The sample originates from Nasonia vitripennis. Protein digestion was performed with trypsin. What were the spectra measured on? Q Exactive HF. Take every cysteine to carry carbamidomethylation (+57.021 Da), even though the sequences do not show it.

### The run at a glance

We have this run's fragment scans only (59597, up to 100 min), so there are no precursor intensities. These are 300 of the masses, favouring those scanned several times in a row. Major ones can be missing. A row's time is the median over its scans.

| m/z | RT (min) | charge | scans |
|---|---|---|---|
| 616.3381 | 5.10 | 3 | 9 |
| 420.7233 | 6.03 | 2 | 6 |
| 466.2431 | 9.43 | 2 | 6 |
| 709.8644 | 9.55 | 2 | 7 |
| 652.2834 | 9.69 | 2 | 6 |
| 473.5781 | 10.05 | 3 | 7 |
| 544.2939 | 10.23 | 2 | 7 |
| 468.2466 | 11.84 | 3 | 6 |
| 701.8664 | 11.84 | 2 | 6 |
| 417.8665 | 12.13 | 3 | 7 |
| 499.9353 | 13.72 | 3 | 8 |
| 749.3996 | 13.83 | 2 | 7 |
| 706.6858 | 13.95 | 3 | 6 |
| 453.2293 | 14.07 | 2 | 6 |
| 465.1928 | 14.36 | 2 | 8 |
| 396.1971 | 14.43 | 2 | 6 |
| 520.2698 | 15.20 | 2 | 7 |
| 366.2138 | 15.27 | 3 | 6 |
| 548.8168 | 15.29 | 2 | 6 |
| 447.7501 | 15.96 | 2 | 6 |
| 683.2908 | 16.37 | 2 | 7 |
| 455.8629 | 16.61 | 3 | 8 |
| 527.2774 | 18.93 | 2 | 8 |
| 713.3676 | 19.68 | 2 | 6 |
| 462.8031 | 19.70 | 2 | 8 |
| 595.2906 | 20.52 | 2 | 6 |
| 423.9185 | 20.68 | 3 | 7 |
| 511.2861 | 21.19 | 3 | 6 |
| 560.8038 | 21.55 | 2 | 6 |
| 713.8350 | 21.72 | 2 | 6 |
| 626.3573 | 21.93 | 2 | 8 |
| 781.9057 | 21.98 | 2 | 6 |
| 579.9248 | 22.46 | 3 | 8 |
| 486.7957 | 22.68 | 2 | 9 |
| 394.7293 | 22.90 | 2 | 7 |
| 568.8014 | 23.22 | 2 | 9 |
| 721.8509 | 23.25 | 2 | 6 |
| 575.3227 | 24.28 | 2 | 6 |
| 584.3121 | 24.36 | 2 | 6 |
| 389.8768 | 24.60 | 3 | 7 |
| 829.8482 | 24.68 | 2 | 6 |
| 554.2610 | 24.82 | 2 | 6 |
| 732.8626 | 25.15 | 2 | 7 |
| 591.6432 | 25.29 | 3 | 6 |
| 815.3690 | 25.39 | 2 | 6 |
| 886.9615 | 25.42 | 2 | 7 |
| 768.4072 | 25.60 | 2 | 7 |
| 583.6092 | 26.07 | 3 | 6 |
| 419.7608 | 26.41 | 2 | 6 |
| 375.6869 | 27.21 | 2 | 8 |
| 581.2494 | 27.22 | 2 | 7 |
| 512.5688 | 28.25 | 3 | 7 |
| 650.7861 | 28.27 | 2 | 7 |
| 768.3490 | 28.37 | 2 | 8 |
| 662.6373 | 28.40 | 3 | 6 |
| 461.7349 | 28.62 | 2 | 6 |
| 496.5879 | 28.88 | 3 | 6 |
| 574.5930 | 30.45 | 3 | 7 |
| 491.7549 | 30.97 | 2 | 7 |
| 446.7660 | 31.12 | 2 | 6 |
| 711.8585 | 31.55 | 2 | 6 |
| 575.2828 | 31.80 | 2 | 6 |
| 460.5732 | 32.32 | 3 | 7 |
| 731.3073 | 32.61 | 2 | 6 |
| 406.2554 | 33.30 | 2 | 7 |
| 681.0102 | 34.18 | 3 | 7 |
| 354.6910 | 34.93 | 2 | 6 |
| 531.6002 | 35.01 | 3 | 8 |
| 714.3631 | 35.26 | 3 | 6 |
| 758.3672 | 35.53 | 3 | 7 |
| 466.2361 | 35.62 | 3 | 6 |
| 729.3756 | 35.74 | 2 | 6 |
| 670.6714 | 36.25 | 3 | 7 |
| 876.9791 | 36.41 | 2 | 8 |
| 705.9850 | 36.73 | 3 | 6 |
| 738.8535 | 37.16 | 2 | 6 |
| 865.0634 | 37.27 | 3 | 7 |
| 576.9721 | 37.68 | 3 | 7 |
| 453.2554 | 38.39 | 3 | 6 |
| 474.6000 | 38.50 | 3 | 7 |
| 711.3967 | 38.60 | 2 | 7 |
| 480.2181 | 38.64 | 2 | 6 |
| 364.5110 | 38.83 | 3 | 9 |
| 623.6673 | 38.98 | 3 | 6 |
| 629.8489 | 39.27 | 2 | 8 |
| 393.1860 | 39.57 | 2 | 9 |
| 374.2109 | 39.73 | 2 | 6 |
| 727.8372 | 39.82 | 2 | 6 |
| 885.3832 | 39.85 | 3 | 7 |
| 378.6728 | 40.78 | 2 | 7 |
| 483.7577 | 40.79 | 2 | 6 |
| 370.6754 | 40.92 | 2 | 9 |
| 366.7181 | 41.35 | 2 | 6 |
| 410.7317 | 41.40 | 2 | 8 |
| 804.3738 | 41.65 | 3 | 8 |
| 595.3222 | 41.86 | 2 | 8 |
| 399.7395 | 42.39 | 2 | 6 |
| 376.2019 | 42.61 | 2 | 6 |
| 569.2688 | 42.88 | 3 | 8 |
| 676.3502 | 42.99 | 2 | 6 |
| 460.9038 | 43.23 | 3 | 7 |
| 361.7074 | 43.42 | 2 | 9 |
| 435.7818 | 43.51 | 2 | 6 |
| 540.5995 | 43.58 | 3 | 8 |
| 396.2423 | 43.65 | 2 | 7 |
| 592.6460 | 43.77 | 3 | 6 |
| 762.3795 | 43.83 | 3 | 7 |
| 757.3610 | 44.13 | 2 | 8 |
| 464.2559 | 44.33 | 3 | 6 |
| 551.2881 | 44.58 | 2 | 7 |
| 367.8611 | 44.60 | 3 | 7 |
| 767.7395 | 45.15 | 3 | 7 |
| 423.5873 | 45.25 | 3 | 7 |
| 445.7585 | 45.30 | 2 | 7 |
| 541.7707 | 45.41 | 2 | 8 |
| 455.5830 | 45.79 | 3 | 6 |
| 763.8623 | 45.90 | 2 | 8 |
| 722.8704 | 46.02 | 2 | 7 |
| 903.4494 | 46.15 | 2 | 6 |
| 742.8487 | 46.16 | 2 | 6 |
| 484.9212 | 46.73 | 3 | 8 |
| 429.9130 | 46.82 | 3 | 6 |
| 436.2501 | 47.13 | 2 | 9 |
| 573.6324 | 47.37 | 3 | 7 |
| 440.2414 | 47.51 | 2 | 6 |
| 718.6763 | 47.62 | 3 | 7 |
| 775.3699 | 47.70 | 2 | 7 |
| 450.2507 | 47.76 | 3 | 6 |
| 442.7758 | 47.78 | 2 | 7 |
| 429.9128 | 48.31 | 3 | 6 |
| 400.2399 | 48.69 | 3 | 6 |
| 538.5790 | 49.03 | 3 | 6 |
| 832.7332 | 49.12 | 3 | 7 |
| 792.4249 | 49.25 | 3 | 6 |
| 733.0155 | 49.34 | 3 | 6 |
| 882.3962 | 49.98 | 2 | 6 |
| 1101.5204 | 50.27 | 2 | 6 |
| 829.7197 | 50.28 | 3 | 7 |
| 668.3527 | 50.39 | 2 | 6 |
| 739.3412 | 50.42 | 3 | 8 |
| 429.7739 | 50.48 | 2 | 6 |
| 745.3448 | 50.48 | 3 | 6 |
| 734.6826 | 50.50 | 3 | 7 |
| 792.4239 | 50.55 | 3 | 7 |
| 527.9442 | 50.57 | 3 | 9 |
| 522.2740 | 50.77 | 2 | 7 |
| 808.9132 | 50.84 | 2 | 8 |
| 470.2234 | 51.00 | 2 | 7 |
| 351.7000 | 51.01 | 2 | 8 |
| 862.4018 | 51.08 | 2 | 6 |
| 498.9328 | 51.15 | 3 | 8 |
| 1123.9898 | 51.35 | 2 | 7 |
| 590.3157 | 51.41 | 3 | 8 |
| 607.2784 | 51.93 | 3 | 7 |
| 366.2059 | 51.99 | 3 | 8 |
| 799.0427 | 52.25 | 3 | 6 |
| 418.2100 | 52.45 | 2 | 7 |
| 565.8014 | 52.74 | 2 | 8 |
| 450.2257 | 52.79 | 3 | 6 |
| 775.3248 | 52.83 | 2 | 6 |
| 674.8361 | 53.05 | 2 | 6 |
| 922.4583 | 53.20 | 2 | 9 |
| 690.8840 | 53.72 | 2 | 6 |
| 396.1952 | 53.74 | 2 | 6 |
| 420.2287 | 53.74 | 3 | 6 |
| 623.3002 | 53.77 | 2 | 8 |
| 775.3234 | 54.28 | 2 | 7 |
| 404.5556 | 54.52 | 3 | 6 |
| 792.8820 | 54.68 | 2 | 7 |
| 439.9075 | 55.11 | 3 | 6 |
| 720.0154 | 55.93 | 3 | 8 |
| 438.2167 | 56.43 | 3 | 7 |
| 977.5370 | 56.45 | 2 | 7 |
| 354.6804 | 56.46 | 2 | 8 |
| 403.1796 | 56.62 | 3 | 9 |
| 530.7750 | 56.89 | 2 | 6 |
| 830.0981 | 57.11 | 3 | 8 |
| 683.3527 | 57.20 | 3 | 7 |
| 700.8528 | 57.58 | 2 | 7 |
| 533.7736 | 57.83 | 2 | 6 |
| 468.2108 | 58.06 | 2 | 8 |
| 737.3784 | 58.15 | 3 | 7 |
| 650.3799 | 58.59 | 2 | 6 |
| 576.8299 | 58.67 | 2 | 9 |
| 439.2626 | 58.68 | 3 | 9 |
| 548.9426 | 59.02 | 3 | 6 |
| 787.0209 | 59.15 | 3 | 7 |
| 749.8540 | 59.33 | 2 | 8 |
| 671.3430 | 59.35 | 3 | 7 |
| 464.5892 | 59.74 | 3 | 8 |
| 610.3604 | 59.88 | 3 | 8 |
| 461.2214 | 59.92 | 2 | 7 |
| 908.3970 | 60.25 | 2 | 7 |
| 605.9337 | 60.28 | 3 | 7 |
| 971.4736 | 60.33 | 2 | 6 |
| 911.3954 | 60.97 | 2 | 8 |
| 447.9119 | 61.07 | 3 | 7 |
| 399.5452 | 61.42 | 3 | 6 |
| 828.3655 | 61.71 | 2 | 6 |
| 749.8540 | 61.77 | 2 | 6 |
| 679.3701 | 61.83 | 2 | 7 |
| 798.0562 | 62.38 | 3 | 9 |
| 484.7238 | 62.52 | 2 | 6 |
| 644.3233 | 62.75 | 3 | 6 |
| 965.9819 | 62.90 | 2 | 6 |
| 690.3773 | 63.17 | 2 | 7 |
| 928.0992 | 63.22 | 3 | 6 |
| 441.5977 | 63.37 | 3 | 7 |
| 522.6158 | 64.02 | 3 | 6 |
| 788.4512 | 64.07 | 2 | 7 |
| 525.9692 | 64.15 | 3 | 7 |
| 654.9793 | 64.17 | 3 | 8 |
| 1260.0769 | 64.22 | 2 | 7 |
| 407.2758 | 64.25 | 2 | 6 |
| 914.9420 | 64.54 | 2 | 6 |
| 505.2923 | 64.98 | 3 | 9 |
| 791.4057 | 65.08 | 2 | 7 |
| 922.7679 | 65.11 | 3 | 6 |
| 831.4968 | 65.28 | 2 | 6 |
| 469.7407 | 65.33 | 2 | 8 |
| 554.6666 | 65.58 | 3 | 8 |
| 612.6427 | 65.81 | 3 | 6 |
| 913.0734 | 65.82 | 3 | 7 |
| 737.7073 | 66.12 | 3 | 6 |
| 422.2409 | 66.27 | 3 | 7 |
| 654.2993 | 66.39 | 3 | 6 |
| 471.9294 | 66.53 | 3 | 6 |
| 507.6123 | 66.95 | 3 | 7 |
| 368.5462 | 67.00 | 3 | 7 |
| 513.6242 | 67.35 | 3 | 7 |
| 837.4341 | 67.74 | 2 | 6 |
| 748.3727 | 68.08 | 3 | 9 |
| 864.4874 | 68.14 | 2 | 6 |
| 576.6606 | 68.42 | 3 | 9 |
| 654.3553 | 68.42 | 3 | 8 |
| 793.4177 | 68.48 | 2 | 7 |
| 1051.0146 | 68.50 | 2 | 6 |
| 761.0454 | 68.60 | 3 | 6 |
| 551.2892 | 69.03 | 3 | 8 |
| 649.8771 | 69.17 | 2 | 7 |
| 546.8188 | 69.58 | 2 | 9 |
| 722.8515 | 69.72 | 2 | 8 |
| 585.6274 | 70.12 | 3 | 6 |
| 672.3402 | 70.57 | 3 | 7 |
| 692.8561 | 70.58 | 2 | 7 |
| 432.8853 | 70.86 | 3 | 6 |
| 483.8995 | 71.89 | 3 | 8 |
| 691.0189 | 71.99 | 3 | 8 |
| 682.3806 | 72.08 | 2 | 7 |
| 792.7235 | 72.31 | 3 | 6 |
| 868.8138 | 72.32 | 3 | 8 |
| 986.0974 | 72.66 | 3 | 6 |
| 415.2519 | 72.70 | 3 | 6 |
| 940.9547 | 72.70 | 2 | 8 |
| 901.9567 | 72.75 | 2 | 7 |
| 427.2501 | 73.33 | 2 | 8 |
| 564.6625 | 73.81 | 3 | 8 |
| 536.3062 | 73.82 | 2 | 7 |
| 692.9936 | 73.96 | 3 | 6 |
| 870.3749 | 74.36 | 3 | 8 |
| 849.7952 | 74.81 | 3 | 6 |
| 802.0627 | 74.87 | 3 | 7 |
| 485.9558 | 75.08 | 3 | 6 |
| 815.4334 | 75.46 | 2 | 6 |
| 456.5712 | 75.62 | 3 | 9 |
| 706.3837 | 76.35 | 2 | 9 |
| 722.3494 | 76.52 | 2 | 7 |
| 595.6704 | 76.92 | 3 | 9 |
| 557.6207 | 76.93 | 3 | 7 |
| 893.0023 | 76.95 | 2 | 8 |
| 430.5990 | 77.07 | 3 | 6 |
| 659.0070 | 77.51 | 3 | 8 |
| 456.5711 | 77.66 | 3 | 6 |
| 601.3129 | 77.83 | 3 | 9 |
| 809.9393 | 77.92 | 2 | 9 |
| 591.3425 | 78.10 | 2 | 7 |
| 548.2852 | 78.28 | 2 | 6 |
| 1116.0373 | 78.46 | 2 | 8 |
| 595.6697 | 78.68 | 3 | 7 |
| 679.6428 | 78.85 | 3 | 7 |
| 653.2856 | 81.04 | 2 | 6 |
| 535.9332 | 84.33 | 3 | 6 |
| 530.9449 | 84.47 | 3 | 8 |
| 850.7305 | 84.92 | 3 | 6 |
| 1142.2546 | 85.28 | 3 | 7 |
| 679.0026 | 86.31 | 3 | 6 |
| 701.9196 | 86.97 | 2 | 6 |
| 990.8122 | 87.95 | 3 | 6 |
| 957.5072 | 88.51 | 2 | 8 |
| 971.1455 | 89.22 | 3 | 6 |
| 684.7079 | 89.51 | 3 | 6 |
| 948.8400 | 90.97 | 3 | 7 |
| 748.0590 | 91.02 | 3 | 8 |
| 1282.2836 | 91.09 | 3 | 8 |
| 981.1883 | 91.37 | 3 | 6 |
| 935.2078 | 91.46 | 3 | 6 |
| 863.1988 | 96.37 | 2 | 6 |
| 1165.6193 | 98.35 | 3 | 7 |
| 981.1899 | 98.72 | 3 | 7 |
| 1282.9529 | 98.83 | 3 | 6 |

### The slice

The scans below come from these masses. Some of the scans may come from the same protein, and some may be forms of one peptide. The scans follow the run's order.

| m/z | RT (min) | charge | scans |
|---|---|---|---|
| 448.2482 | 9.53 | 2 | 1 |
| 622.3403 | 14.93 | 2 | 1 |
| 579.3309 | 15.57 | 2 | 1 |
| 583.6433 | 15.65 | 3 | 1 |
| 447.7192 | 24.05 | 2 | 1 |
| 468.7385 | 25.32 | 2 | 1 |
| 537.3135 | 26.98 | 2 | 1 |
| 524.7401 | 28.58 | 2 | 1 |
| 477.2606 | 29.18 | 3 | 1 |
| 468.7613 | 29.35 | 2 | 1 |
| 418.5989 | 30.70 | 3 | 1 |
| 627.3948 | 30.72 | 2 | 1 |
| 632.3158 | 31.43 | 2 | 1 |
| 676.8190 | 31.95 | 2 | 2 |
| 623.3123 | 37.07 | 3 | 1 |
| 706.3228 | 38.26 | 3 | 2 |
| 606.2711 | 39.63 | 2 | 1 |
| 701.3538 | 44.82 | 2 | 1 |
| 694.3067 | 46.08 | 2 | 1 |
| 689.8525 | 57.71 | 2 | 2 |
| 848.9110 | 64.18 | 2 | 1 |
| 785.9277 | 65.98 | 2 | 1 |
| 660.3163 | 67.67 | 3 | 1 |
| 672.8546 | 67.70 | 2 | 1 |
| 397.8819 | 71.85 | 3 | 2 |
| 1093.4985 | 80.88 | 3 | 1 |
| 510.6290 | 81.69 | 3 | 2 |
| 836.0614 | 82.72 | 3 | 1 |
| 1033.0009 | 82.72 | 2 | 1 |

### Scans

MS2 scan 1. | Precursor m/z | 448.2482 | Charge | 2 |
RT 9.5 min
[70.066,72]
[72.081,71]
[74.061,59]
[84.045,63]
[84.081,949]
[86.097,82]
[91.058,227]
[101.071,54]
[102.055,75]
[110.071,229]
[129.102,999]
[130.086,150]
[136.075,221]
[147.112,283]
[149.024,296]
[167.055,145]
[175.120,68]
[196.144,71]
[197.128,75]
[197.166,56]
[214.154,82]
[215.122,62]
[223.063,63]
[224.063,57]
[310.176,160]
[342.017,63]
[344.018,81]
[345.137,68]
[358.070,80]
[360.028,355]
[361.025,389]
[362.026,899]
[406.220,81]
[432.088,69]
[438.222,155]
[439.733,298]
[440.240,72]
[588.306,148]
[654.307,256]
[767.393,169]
First choice: KLSQEYK
How sure: 0.80
Alternative assignments: none
Protein: Laminin subunit beta-2 (100123956, A0A7M7H7N2), if the peptide is right
Fragment annotation:
84.045  E-H2O immonium
84.081  K-NH3 immonium
86.097  L/I immonium
101.071  Q immonium
102.055  E immonium
129.102  y1-H2O
130.086  y1-NH3
136.075  Y immonium
147.112  y1
310.176  y2
439.733  p-NH3²⁺
654.307  y5
767.393  y6

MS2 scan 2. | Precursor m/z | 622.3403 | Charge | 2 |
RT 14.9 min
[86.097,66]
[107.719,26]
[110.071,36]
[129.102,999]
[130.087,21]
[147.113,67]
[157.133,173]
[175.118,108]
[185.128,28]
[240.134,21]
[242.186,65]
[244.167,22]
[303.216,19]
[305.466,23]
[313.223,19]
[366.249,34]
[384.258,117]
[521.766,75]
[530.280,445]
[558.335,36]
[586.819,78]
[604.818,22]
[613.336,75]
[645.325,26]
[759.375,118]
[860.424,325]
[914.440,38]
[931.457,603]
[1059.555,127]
First choice: ALKATNNNLER
How sure: 0.99
Alternative assignments: none
Protein: Ubiquitin carboxyl-terminal hydrolase (100122689, A0A7M7QS81)
Fragment annotation:
86.097  L/I immonium
157.133  a2
175.118  y1
185.128  b2
242.186  int(LK)
313.223  b3
366.249  b4-H2O
384.258  b4
521.766  y9-NH3²⁺
530.280  y9²⁺
586.819  y10²⁺
613.336  p-H2O²⁺
645.325  y5
759.375  y6
860.424  y7
914.440  y8-NH3
931.457  y8
1059.555  y9

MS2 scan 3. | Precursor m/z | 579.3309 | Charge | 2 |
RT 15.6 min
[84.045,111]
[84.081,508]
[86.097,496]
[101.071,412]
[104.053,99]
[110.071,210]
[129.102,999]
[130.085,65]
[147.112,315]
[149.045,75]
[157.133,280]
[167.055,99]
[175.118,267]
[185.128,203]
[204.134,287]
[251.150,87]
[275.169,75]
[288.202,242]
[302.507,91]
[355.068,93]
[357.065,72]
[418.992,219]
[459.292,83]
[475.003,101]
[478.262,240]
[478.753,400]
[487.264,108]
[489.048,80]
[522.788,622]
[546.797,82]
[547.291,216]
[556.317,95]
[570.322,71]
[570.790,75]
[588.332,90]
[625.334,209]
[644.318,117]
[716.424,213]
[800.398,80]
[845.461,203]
First choice: IAQEKEALAGK
How sure: 0.99
Alternative assignments: none
Protein: Laminin subunit beta-2 (100123956, A0A7M7H7N2)
Fragment annotation:
84.045  E-H2O immonium
84.081  K-NH3 immonium
86.097  L/I immonium
101.071  Q immonium
129.102  y1-H2O
130.085  y1-NH3
147.112  y1
157.133  a2
185.128  b2
204.134  y2
275.169  y3
459.292  y5
478.262  y9-H2O²⁺
478.753  y9-NH3²⁺
487.264  y9²⁺
522.788  y10²⁺
570.322  b5
588.332  y6
716.424  y7
845.461  y8

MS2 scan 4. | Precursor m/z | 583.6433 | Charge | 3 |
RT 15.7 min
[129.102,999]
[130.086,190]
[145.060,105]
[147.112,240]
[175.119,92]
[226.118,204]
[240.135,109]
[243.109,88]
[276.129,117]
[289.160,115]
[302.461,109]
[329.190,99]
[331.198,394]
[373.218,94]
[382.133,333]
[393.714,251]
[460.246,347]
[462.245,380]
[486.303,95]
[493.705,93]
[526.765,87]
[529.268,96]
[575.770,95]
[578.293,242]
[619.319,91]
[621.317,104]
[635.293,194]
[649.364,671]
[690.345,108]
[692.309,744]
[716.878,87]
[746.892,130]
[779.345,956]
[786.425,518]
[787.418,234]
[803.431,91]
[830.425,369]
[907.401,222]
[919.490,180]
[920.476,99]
First choice: KELHGQHPQVTYPSK
How sure: 0.90
Alternative assignments: none
Protein: Cleavage and polyadenylation specificity factor subunit 6 (A0A7M7GAM9)
Fragment annotation:
129.102  y1-H2O
130.086  y1-NH3
147.112  y1
240.135  b2-H2O
331.198  y3
460.246  y8²⁺
462.245  int(HPQV)
619.319  b11-H2O²⁺
621.317  y11²⁺
830.425  b7
919.490  y8
Likely also present: DEHHYITPR [z=2] - y1 175.119, y3 373.218, b3 382.133, y4 486.303, y5 649.364, y6 786.425

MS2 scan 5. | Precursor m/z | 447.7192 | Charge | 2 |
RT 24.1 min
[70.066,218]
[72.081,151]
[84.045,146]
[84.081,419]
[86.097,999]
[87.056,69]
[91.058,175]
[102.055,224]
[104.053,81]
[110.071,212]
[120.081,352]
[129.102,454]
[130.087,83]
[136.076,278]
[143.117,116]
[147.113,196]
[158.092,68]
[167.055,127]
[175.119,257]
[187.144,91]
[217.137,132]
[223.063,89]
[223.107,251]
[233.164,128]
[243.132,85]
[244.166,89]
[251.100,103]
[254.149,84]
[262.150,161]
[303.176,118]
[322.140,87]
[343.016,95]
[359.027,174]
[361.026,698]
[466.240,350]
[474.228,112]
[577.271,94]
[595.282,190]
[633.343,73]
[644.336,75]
First choice: SYAVPDSR
How sure: 0.85
Alternative assignments: EGLEYQR - 0.10
Another sequence also explains some of the peaks.
Protein: Exocyst complex component 7 (A0A7M7HC54)
Fragment annotation for the leading candidate:
70.066  P immonium
72.081  V immonium
136.076  Y immonium
158.092  y1-NH3
175.119  y1
223.107  a2
251.100  b2
262.150  y2
322.140  b3
474.228  y4
644.336  y6

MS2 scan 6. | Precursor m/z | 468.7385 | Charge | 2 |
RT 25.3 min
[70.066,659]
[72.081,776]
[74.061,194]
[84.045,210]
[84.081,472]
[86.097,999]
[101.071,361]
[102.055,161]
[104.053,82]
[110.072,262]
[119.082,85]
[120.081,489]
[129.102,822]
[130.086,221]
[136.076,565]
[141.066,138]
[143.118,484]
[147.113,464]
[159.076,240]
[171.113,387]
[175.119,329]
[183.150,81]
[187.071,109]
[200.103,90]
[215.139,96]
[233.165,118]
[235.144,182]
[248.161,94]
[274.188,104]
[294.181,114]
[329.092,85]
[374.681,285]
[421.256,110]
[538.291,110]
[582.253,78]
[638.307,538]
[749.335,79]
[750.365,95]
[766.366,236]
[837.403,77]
First choice: VAQGCFVR
How sure: 0.99
Alternative assignments: none
Protein: Plus3 domain-containing protein (A0A7M7T731)
Fragment annotation:
72.081  V immonium
84.045  Q-NH3 immonium
101.071  Q immonium
120.081  F immonium
143.118  a2
171.113  b2
175.119  y1
274.188  y2
421.256  y3
638.307  y5
749.335  y6-NH3
766.366  y6
837.403  y7

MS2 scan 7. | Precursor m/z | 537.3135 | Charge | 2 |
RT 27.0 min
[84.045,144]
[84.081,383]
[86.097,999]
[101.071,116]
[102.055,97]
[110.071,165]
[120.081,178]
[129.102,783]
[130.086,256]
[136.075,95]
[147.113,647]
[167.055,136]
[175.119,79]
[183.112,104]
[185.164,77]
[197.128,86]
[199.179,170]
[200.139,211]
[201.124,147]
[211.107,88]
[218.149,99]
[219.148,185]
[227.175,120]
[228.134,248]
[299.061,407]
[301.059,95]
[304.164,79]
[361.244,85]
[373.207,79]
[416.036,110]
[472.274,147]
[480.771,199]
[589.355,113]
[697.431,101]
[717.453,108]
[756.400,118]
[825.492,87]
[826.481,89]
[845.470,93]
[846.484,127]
First choice: LNEKLDTLK
How sure: 0.99
Alternative assignments: none
Protein: Laminin subunit beta-2 (100123956, A0A7M7H7N2)
Fragment annotation:
84.045  E-H2O immonium
84.081  K-NH3 immonium
86.097  L/I immonium
102.055  E immonium
129.102  y1-H2O
130.086  y1-NH3
147.113  y1
200.139  a2
211.107  b2-NH3
228.134  b2
361.244  y3
480.771  y8²⁺
589.355  y5
717.453  y6
846.484  y7

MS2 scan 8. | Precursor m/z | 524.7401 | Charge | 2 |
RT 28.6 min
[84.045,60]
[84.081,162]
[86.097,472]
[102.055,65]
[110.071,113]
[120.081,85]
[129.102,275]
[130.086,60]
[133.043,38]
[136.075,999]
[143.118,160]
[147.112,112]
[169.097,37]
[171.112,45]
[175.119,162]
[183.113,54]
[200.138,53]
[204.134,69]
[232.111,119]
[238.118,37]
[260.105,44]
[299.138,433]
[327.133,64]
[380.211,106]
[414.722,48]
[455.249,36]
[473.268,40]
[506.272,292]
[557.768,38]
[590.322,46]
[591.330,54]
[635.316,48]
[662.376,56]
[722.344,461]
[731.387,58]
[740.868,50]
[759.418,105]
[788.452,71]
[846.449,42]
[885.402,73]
First choice: YYSEPYAR
How sure: 0.99
Alternative assignments: none
Protein: Cleavage and polyadenylation specificity factor subunit 6 (A0A7M7GAM9)
Fragment annotation:
84.045  E-H2O immonium
102.055  E immonium
136.075  Y immonium
175.119  y1
299.138  a2
327.133  b2
506.272  y4
635.316  y5
722.344  y6
885.402  y7

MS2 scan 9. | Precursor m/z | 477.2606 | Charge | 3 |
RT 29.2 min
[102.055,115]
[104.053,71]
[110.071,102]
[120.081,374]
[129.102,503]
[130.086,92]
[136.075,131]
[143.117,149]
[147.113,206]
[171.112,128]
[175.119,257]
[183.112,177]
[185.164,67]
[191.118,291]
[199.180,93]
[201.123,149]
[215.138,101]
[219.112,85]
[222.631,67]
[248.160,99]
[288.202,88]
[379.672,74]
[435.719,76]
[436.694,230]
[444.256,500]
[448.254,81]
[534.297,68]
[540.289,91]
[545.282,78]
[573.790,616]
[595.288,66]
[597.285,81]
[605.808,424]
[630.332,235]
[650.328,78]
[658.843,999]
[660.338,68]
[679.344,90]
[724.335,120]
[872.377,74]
First choice: IGIGNNNGRPVYR
How sure: 0.99
Alternative assignments: none
Protein: Plus3 domain-containing protein (A0A7M7T731)
Fragment annotation:
136.075  Y immonium
143.117  a2
171.112  b2
175.119  y1
534.297  y4
545.282  y9²⁺
573.790  y10²⁺
630.332  y11²⁺
650.328  y12-NH3²⁺
658.843  y12²⁺

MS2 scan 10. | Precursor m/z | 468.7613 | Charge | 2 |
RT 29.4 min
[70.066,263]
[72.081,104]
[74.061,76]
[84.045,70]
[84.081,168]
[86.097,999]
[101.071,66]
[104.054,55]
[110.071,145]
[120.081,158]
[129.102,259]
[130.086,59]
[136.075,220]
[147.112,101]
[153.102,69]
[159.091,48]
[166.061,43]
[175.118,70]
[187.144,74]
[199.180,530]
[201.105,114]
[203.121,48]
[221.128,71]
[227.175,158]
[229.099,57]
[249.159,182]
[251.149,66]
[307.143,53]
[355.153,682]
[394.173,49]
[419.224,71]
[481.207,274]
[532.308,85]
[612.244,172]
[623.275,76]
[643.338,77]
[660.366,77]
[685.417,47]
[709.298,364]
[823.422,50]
First choice: IYQLGNTK
How sure: 0.99
Alternative assignments: none
Protein: Plus3 domain-containing protein (A0A7M7T731)
Fragment annotation:
74.061  T immonium
84.045  Q-NH3 immonium
84.081  K-NH3 immonium
86.097  L/I immonium
101.071  Q immonium
129.102  y1-H2O
130.086  y1-NH3
136.075  Y immonium
147.112  y1
249.159  a2
419.224  y4
532.308  y5
643.338  y6-NH3
660.366  y6
823.422  y7
Likely also present: ILPMSSCK [z=2] - b2 227.175, y2 307.143, y3 394.173, y4 481.207, y5 612.244, y6 709.298

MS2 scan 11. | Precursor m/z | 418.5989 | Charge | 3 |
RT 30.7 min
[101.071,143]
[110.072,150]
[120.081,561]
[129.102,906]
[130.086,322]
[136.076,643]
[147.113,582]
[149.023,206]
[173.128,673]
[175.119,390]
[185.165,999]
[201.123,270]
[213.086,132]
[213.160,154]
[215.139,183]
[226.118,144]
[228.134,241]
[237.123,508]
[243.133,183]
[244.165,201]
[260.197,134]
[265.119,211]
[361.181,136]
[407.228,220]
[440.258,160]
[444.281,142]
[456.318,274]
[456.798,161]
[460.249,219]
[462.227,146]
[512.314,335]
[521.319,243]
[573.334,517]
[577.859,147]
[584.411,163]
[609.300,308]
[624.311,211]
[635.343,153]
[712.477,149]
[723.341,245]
First choice: VIETVQKPVLK
How sure: 0.99
Alternative assignments: none
Protein: Plus3 domain-containing protein (A0A7M7T731)
Fragment annotation:
101.071  Q immonium
129.102  y1-H2O
130.086  y1-NH3
147.113  y1
185.165  a2
213.160  b2
260.197  y2
456.318  y4
456.798  y8²⁺
512.314  y9-H2O²⁺
521.319  y9²⁺
577.859  y10²⁺
584.411  y5
712.477  y6
Likely also present: INFTEGR [z=2] - y1 175.119, b2 228.134, y3 361.181, y4 462.227, y5 609.300, y6 723.341

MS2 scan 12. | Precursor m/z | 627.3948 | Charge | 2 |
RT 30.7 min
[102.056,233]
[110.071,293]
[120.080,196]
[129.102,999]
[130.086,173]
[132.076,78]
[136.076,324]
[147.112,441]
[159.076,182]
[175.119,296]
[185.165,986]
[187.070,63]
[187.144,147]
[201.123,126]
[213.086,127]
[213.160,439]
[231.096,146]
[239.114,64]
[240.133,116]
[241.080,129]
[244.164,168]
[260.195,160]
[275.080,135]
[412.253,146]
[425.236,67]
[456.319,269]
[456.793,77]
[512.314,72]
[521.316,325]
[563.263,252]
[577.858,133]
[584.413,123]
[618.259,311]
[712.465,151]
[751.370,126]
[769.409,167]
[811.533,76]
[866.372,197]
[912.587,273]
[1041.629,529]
Same neutral mass as scan 11, at another charge and at about the same time. Shared peaks include that scan's y1, y2, y4, y5, y6, y8²⁺, y9²⁺ and y10²⁺.
First choice: VIETVQKPVLK
How sure: 0.99
Alternative assignments: none
Protein: Plus3 domain-containing protein (A0A7M7T731)
Fragment annotation:
102.056  E immonium
129.102  y1-H2O
130.086  y1-NH3
147.112  y1
185.165  a2
201.123  int(TV)
213.086  int(ET-H2O)
213.160  b2
231.096  int(ET)
260.195  y2
425.236  b4-H2O
456.319  y4
456.793  y8²⁺
512.314  y9-H2O²⁺
521.316  y9²⁺
577.858  y10²⁺
584.413  y5
712.465  y6
811.533  y7
912.587  y8
1041.629  y9

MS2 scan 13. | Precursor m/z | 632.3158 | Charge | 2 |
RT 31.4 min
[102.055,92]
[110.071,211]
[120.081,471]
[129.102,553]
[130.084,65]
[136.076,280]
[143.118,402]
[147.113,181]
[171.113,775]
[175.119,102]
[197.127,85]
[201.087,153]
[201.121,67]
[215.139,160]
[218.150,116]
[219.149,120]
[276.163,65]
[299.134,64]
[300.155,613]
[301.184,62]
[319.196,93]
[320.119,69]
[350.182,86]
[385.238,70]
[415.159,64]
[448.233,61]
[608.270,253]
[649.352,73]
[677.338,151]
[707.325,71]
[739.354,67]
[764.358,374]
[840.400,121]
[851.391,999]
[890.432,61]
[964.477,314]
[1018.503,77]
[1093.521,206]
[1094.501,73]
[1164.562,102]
First choice: VAEISGVCETAK
How sure: 0.99
Alternative assignments: none
Protein: Plus3 domain-containing protein (A0A7M7T731)
Fragment annotation:
102.055  E immonium
129.102  y1-H2O
130.084  y1-NH3
143.118  a2
147.113  y1
171.113  b2
201.087  int(AE)
201.121  y2-NH3
218.150  y2
300.155  b3
301.184  y3-H2O
319.196  y3
608.270  y5
764.358  y7
851.391  y8
964.477  y9
1093.521  y10
1164.562  y11

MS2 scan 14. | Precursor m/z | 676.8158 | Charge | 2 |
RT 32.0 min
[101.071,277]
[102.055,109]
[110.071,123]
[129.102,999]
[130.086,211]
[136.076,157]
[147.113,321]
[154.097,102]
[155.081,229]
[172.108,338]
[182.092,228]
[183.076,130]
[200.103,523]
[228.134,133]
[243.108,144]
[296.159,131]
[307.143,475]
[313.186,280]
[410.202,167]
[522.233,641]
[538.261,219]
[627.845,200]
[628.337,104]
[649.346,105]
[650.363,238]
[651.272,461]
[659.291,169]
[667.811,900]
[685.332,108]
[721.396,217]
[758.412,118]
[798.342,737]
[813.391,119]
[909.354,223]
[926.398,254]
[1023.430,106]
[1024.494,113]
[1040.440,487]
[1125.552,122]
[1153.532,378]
First choice: QALNQFESQCK
How sure: 0.99
Alternative assignments: none
Protein: Cleavage and polyadenylation specificity factor subunit 6 (A0A7M7GAM9)
Fragment annotation:
101.071  a1
102.055  E immonium
129.102  y1-H2O
130.086  y1-NH3
147.113  y1
172.108  a2
182.092  b2-H2O
183.076  b2-NH3
200.103  b2
228.134  int(LN)
243.108  int(NQ)
296.159  b3-NH3
307.143  y2
313.186  b3
410.202  b4-NH3
522.233  y4
538.261  b5-NH3
651.272  y5
667.811  p-H2O²⁺
685.332  b6-NH3
798.342  y6
813.391  b7-H2O
926.398  y7
1040.440  y8
1153.532  y9

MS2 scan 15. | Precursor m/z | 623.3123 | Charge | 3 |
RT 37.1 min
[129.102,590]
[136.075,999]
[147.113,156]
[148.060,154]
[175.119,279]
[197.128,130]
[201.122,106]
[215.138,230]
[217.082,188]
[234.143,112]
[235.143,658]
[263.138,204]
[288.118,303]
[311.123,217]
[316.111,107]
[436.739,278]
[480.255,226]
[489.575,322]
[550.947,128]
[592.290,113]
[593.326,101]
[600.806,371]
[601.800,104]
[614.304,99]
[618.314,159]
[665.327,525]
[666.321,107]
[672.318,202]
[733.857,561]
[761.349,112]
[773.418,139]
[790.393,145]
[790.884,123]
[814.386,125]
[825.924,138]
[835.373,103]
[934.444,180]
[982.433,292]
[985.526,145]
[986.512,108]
First choice: TDALHEGAAELRENANR with an M+1 precursor
How sure: 0.90
Alternative assignments: none
Protein: Laminin subunit beta-2 (100123956, A0A7M7H7N2)
Fragment annotation:
175.119  y1
217.082  b2
288.118  b3
436.739  y7²⁺
550.947  y15³⁺
592.290  y11-NH3²⁺
600.806  y11²⁺
665.327  y12²⁺
733.857  y13²⁺
790.393  y14²⁺
825.924  y15²⁺

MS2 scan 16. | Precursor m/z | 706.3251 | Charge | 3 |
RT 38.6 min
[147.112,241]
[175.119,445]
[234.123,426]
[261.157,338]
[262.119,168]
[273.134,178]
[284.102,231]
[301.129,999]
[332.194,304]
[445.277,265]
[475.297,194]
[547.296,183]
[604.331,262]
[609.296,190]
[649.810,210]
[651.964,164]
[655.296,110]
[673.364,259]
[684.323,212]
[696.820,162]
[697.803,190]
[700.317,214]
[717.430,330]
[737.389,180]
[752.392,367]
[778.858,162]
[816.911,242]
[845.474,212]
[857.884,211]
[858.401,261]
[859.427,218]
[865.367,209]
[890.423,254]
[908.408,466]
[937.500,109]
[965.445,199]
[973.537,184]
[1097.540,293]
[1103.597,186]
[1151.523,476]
First choice: unknown

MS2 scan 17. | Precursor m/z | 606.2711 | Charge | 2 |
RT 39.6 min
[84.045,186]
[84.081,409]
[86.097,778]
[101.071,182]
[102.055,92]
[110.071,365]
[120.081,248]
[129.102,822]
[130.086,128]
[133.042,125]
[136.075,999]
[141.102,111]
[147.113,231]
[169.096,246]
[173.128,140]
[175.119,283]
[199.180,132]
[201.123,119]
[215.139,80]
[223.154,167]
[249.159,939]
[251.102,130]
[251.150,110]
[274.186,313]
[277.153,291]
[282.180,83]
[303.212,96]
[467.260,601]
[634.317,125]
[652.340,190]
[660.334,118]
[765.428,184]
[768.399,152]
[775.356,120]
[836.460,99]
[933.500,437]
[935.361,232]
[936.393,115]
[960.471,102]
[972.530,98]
First choice: YLCDGDVDVR
How sure: 0.99
Alternative assignments: none
Protein: F-BAR domain only protein 2 (A0A7M7J2U1)
Fragment annotation:
86.097  L/I immonium
133.042  C(cam) immonium
136.075  Y immonium
175.119  y1
249.159  a2
274.186  y2
277.153  b2
660.334  y6
775.356  y7

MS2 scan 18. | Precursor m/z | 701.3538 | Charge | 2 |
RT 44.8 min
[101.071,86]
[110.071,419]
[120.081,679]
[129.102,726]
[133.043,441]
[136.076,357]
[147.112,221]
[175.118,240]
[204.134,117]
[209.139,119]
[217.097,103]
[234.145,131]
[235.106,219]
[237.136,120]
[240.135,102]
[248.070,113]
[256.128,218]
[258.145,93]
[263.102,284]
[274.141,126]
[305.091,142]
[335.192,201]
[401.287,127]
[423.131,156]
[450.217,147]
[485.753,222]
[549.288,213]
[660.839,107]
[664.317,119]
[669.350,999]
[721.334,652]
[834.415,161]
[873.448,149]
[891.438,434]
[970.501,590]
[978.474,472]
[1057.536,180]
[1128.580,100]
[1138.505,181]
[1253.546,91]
First choice: SSVASPPVCLEAGK
How sure: 0.90
Alternative assignments: none
Protein: Laminin subunit beta-2 (100123956, A0A7M7H7N2)
Fragment annotation:
129.102  y1-H2O
133.043  C(cam) immonium
147.112  y1
204.134  y2
256.128  b3-H2O
258.145  y3-NH3
274.141  b3
485.753  y9²⁺
873.448  y8
970.501  y9
1057.536  y10
1128.580  y11
Likely also present: FDCSGLGDVDTSK [z=2] - y2 234.145, b2 263.102, y3 335.192, b3 423.131, y4 450.217, y5 549.288, y6 664.317, y7 721.334, y8 834.415, y9 891.438, y10 978.474, y11 1138.505

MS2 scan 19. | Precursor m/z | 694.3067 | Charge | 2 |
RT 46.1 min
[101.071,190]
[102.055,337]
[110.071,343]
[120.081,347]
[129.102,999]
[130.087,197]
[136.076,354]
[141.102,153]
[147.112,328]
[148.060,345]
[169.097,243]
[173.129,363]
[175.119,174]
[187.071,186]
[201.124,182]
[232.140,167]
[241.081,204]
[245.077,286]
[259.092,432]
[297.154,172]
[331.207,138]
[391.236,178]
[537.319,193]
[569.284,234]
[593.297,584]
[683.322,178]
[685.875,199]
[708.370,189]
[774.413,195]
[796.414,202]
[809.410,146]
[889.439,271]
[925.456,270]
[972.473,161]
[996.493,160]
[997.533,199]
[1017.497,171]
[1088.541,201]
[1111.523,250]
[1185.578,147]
First choice: FGNHINLEADEE
How sure: 0.99
Alternative assignments: none
Protein: Prefoldin subunit 4 (100113653, A0A7M7G210)
Fragment annotation:
102.055  E immonium
110.071  H immonium
120.081  F immonium
148.060  y1
259.092  y2-H2O
569.284  b5
683.322  b6
796.414  b7
925.456  b8
996.493  b9
1111.523  b10
Likely also present: SLPAQDSLQDVGR [z=2] - y1 175.119, b2 201.124, y2 232.140, y7 774.413, y8 889.439, y9 1017.497, y10 1088.541

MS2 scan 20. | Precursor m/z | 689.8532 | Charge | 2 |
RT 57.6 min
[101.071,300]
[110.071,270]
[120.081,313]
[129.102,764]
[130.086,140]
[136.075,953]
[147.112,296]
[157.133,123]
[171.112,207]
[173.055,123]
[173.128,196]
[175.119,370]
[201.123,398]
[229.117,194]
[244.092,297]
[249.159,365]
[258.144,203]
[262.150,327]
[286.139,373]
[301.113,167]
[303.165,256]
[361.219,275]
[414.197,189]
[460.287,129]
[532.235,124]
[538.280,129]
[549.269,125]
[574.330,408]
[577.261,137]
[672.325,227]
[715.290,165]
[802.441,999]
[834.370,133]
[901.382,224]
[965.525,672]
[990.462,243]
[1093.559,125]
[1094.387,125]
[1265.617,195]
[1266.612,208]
First choice: LGDQYLDNVVSR
How sure: 0.99
Alternative assignments: none
Protein: CUB domain-containing protein (103315494, A0A7M7H7Q8)
Fragment annotation:
101.071  Q immonium
136.075  Y immonium
171.112  b2
173.055  int(GD)
175.119  y1
201.123  int(LD-CO)
229.117  int(LD)
244.092  int(DQ)
258.144  a3
262.150  y2
286.139  b3
301.113  int(GDQ)
361.219  y3
414.197  b4
460.287  y4
538.280  y9-H2O²⁺
549.269  a5
574.330  y5
577.261  b5
802.441  y7
1093.559  y9
1265.617  y11
1266.612  y11 iso1

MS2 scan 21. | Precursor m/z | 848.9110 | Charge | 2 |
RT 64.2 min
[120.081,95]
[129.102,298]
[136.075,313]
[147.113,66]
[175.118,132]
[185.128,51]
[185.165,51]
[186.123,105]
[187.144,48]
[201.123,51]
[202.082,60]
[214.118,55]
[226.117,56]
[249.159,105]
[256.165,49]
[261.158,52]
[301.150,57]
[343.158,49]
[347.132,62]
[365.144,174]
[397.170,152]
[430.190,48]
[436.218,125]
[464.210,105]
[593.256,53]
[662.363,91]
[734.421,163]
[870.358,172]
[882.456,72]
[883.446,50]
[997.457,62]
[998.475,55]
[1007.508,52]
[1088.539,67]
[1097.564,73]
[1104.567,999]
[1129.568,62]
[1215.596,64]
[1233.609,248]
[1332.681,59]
First choice: YSNVEPSADGEIIFR
How sure: 0.90
Alternative assignments: none
Protein: Laminin subunit beta-2 (100123956, A0A7M7H7N2)
Fragment annotation:
120.081  F immonium
136.075  Y immonium
175.118  y1
186.123  int(NV-CO)
202.082  int(SN)
214.118  int(NV)
261.158  int(IF)
301.150  int(SNV)
343.158  int(NVE)
347.132  b3-H2O
365.144  b3
430.190  int(SNVE)
436.218  a4
464.210  b4
593.256  b5
734.421  y6
1007.508  y9
1104.567  y10
1215.596  y11-H2O
1233.609  y11
1332.681  y12

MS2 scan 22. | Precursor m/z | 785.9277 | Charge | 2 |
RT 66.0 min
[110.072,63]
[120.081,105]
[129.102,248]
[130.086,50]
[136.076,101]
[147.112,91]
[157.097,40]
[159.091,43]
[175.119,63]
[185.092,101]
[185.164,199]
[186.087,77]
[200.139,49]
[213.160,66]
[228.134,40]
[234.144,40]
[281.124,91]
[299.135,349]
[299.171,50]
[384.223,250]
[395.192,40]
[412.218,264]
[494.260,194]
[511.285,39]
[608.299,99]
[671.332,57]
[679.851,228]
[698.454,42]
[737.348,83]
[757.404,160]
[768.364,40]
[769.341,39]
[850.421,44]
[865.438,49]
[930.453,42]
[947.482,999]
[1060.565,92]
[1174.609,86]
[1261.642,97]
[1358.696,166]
First choice: VLPSNLPIENPYSK
How sure: 0.99
Alternative assignments: none
Protein: Laminin subunit beta-2 (100123956, A0A7M7H7N2)
Fragment annotation:
129.102  y1-H2O
130.086  y1-NH3
136.076  Y immonium
147.112  y1
157.097  int(PS-CO)
185.092  int(PS)
185.164  a2
200.139  int(NL-CO)
213.160  b2
228.134  int(NL)
234.144  y2
281.124  int(PSN-H2O)
299.135  int(PSN)
412.218  int(LPSN)
494.260  y4
511.285  b5
608.299  y5
671.332  y12-NH3²⁺
679.851  y12²⁺
737.348  y6
850.421  y7
930.453  y8-NH3
947.482  y8
1060.565  y9
1174.609  y10
1261.642  y11
1358.696  y12

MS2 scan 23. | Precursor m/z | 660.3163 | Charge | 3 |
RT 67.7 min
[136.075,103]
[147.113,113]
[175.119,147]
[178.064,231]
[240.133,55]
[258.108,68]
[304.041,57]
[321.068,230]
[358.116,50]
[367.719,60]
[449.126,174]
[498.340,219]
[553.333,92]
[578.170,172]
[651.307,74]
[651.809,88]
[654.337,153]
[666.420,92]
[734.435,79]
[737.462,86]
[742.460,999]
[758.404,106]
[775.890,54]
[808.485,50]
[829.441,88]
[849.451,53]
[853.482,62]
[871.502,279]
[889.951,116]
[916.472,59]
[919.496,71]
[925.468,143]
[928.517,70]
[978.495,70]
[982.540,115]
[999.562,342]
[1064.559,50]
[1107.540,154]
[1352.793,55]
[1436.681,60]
First choice: SGTPTPEVDEDGFCIKPK with an M+2 precursor
How sure: 0.45
Alternative assignments: none
Protein: F-BAR domain only protein 2 (A0A7M7J2U1), if the peptide is right
Fragment annotation:
147.113  y1
849.451  y7
1436.681  y12

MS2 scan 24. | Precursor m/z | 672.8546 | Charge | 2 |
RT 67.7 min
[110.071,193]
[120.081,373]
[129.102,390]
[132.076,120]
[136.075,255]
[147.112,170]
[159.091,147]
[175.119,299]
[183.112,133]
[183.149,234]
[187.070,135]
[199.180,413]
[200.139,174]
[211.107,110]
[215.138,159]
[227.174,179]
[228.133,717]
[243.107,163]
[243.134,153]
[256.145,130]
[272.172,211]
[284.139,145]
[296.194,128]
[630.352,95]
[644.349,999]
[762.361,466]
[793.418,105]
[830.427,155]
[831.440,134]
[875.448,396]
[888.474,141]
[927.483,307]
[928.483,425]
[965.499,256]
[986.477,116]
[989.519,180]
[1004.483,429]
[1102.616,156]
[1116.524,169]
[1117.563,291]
First choice: LNIEISELEER
How sure: 0.99
Alternative assignments: none
Protein: Plus3 domain-containing protein (A0A7M7T731)
Fragment annotation:
175.119  y1
200.139  a2
211.107  b2-NH3
228.133  b2
762.361  y6
875.448  y7
986.477  y8-H2O
1004.483  y8
1117.563  y9

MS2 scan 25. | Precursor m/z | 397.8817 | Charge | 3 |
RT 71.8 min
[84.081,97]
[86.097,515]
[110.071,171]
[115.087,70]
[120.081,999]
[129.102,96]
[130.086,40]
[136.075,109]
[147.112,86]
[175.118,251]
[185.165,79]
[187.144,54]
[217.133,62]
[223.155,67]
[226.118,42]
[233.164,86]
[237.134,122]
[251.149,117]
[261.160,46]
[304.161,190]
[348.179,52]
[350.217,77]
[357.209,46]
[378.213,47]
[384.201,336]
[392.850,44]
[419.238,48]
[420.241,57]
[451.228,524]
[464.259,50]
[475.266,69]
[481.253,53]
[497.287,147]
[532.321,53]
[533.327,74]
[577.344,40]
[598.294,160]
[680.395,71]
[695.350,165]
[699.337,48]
First choice: FVHLPFFER
How sure: 0.99
Alternative assignments: none
Protein: Plus3 domain-containing protein (A0A7M7T731)
Fragment annotation:
86.097  L/I immonium
110.071  H immonium
120.081  F immonium
175.118  y1
223.155  int(HL-CO)
226.118  y3²⁺
237.134  int(VH)
251.149  int(HL)
304.161  y2
348.179  y5²⁺
350.217  int(VHL)
384.201  b3
451.228  y3
497.287  b4
598.294  y4
695.350  y5

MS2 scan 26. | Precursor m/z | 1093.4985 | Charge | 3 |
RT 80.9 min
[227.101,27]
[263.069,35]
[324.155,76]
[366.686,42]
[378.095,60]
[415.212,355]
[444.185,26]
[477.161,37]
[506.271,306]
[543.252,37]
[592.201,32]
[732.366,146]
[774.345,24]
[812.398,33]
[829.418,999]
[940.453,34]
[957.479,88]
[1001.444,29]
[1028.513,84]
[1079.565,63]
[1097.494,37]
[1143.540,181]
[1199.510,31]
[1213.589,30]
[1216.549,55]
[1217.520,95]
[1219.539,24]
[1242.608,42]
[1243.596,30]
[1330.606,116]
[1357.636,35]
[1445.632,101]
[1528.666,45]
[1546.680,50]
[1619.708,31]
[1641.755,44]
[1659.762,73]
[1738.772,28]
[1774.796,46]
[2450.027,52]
First choice: AADWVFSHSSELDTLDM[Oxidation]DVDAQPPEPSFR
How sure: 0.90
Alternative assignments: none
Protein: Ubiquitin carboxyl-terminal hydrolase (100122689, A0A7M7QS81)
Fragment annotation:
227.101  int(PE)
263.069  int(DM[Oxidation])
324.155  int(PPE)
366.686  y6²⁺
378.095  int(DM[Oxidation]D)
415.212  y7²⁺
444.185  b4
477.161  int(DM[Oxidation]DV)
506.271  y4
543.252  b5
732.366  y6
812.398  y7-NH3
829.418  y7
940.453  y8-NH3
957.479  y8
1001.444  b9
1028.513  y9
1143.540  y10
1199.510  b11-H2O
1217.520  b11
1242.608  y11
1330.606  b12
1357.636  y12
1445.632  b13
1528.666  b14-H2O
1546.680  b14
1619.708  y14
1641.755  b15-H2O
1659.762  b15
1774.796  b16
2450.027  b22

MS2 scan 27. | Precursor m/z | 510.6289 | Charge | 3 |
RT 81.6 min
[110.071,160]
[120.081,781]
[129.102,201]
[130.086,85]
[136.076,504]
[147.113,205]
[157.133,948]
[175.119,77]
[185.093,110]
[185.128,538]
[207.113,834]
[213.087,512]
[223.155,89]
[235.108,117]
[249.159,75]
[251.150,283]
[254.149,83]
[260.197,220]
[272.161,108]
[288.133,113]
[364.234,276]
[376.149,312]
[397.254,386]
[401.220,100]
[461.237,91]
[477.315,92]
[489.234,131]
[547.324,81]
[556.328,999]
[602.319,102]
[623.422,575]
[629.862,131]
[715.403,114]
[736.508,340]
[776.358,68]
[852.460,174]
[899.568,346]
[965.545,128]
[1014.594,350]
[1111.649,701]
First choice: LASFPDYLLLHLK
How sure: 0.99
Alternative assignments: none
Protein: Ubiquitin carboxyl-terminal hydrolase (100122689, A0A7M7QS81)
Fragment annotation:
110.071  H immonium
120.081  F immonium
129.102  y1-H2O
130.086  y1-NH3
136.076  Y immonium
147.113  y1
157.133  a2
185.093  int(PD-CO)
185.128  b2
207.113  int(SF-CO)
213.087  int(PD)
223.155  int(LH-CO)
235.108  int(SF)
251.150  int(LH)
254.149  b3-H2O
260.197  y2
272.161  b3
364.234  int(LLH)
376.149  int(PDY)
397.254  y3
401.220  b4-H2O
477.315  int(LLLH)
489.234  int(PDYL)
547.324  y9-H2O²⁺
556.328  y9²⁺
602.319  int(PDYLL)
623.422  y5
629.862  y10²⁺
715.403  int(PDYLLL)
736.508  y6
776.358  b7-H2O
899.568  y7
1014.594  y8
1111.649  y9

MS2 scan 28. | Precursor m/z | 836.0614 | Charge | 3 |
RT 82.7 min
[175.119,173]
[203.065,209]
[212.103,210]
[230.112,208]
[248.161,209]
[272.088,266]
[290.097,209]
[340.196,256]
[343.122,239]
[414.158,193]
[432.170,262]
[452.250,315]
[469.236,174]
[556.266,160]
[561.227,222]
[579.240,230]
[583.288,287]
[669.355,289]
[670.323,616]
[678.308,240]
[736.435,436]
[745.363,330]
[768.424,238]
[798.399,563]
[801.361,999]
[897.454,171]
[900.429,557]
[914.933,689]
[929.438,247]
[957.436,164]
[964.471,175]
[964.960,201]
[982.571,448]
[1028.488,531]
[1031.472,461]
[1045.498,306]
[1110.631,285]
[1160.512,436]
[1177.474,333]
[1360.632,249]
First choice: SDSAAFVPNKESLEMVMSMGFTK
How sure: 0.99
Alternative assignments: none
Protein: Ubiquitin carboxyl-terminal hydrolase (100122689, A0A7M7QS81)
Fragment annotation:
203.065  b2
212.103  int(PN)
230.112  int(SAA)
248.161  y2
272.088  b3-H2O
290.097  b3
340.196  int(PNK)
343.122  b4-H2O
414.158  b5-H2O
432.170  b5
452.250  y4
469.236  int(PNKE)
561.227  b6-H2O
579.240  b6
583.288  y5
670.323  y6
678.308  b7
801.361  y7
900.429  y8
914.933  y16²⁺
964.471  y17²⁺
1031.472  y9
1160.512  y10
1360.632  y12
Likely also present: IVENVNVIIATYSDDDGPMGEVR [z=3] - y1 175.119, b6 669.355, y7 745.363, b7 768.424, y11 1177.474

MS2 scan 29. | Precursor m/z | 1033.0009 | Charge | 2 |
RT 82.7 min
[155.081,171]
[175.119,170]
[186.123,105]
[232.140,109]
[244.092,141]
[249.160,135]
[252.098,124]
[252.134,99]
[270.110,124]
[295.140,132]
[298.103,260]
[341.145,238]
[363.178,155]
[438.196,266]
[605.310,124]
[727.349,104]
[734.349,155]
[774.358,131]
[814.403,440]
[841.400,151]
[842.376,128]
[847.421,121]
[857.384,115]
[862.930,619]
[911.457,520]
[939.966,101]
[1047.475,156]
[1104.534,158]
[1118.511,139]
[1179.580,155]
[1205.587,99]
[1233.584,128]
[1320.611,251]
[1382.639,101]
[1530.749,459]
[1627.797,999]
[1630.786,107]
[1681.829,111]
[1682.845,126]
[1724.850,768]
First choice: ADGPPPPLSEQEIEEIMGR
How sure: 0.99
Alternative assignments: none
Protein: Cleavage and polyadenylation specificity factor subunit 6 (A0A7M7GAM9)
Fragment annotation:
155.081  int(GP)
175.119  y1
232.140  y2
244.092  b3
252.134  int(GPP)
270.110  int(DGP)
341.145  b4
363.178  y3
438.196  b5
605.310  y5
734.349  y6
814.403  y14²⁺
862.930  y15²⁺
911.457  y16²⁺
939.966  y17²⁺
1104.534  y9
1233.584  y10
1320.611  y11
1530.749  y13
1627.797  y14
1724.850  y15

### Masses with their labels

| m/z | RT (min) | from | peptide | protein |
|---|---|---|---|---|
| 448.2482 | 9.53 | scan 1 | KLSQEYK (uncertain) | Laminin subunit beta-2 (A0A7M7H7N2), if the peptide is right |
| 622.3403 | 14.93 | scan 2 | ALKATNNNLER | Ubiquitin carboxyl-terminal hydrolase (A0A7M7QS81) |
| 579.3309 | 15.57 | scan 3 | IAQEKEALAGK | Laminin subunit beta-2 (A0A7M7H7N2) |
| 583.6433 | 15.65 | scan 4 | KELHGQHPQVTYPSK | Cleavage and polyadenylation specificity factor subunit 6 (A0A7M7GAM9) |
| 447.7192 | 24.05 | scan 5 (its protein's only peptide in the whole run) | SYAVPDSR | Exocyst complex component 7 (A0A7M7HC54) (rests on one peptide) |
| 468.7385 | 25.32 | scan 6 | VAQGCFVR | Plus3 domain-containing protein (A0A7M7T731) |
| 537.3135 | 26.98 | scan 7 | LNEKLDTLK | Laminin subunit beta-2 (A0A7M7H7N2) |
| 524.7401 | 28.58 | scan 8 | YYSEPYAR | Cleavage and polyadenylation specificity factor subunit 6 (A0A7M7GAM9) |
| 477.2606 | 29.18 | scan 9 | IGIGNNNGRPVYR | Plus3 domain-containing protein (A0A7M7T731) |
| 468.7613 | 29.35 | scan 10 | IYQLGNTK | Plus3 domain-containing protein (A0A7M7T731) |
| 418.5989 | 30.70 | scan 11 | VIETVQKPVLK | Plus3 domain-containing protein (A0A7M7T731) |
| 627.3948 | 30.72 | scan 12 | VIETVQKPVLK | Plus3 domain-containing protein (A0A7M7T731) |
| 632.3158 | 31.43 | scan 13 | VAEISGVCETAK | Plus3 domain-containing protein (A0A7M7T731) |
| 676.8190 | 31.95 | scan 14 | QALNQFESQCK | Cleavage and polyadenylation specificity factor subunit 6 (A0A7M7GAM9) |
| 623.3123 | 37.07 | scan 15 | TDALHEGAAELRENANR with an M+1 precursor | Laminin subunit beta-2 (A0A7M7H7N2) |
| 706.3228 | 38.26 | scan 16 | unknown | - |
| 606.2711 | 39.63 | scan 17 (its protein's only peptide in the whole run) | YLCDGDVDVR | F-BAR domain only protein 2 (A0A7M7J2U1) (rests on one peptide) |
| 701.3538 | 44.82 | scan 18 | SSVASPPVCLEAGK | Laminin subunit beta-2 (A0A7M7H7N2) |
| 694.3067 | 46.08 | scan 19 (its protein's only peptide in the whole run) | FGNHINLEADEE | Prefoldin subunit 4 (A0A7M7G210) (rests on one peptide) |
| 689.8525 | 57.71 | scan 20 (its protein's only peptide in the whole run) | LGDQYLDNVVSR | CUB domain-containing protein (A0A7M7H7Q8) (rests on one peptide) |
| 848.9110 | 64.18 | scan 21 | YSNVEPSADGEIIFR | Laminin subunit beta-2 (A0A7M7H7N2) |
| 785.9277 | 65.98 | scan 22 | VLPSNLPIENPYSK | Laminin subunit beta-2 (A0A7M7H7N2) |
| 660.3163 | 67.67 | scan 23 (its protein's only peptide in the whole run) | SGTPTPEVDEDGFCIKPK with an M+2 precursor (only a guess) | F-BAR domain only protein 2 (A0A7M7J2U1), if the peptide is right (rests on one peptide) |
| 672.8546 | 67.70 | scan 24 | LNIEISELEER | Plus3 domain-containing protein (A0A7M7T731) |
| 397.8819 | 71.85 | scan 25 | FVHLPFFER | Plus3 domain-containing protein (A0A7M7T731) |
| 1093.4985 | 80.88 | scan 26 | AADWVFSHSSELDTLDM[Oxidation]DVDAQPPEPSFR | Ubiquitin carboxyl-terminal hydrolase (A0A7M7QS81) |
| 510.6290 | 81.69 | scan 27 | LASFPDYLLLHLK | Ubiquitin carboxyl-terminal hydrolase (A0A7M7QS81) |
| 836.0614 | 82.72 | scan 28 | SDSAAFVPNKESLEMVMSMGFTK | Ubiquitin carboxyl-terminal hydrolase (A0A7M7QS81) |
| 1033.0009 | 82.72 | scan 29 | ADGPPPPLSEQEIEEIMGR | Cleavage and polyadenylation specificity factor subunit 6 (A0A7M7GAM9) |

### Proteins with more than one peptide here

- Scans 2, 26, 27 and 28: 4 peptides of Ubiquitin carboxyl-terminal hydrolase (100122689, A0A7M7QS81). These scans cover residues 547-559, 669-691 and 697-736 of its 799 residues.
- Scans 3, 7, 15, 18, 21 and 22: 6 peptides of Laminin subunit beta-2 (100123956, A0A7M7H7N2). These scans cover residues 226-254, 694-707, 1320-1336, 1405-1413 and 1603-1613 of its 1804 residues. Scan 1 may belong here too.
- Scans 4, 8, 14 and 29: 4 peptides of Cleavage and polyadenylation specificity factor subunit 6 (A0A7M7GAM9). These scans cover residues 153-178, 494-512 and 638-645 of its 748 residues.
- Scans 6, 9, 10, 11, 12, 13, 24 and 25: 7 peptides of Plus3 domain-containing protein (A0A7M7T731). These scans cover residues 364-413, 527-537 and 614-624 of its 692 residues.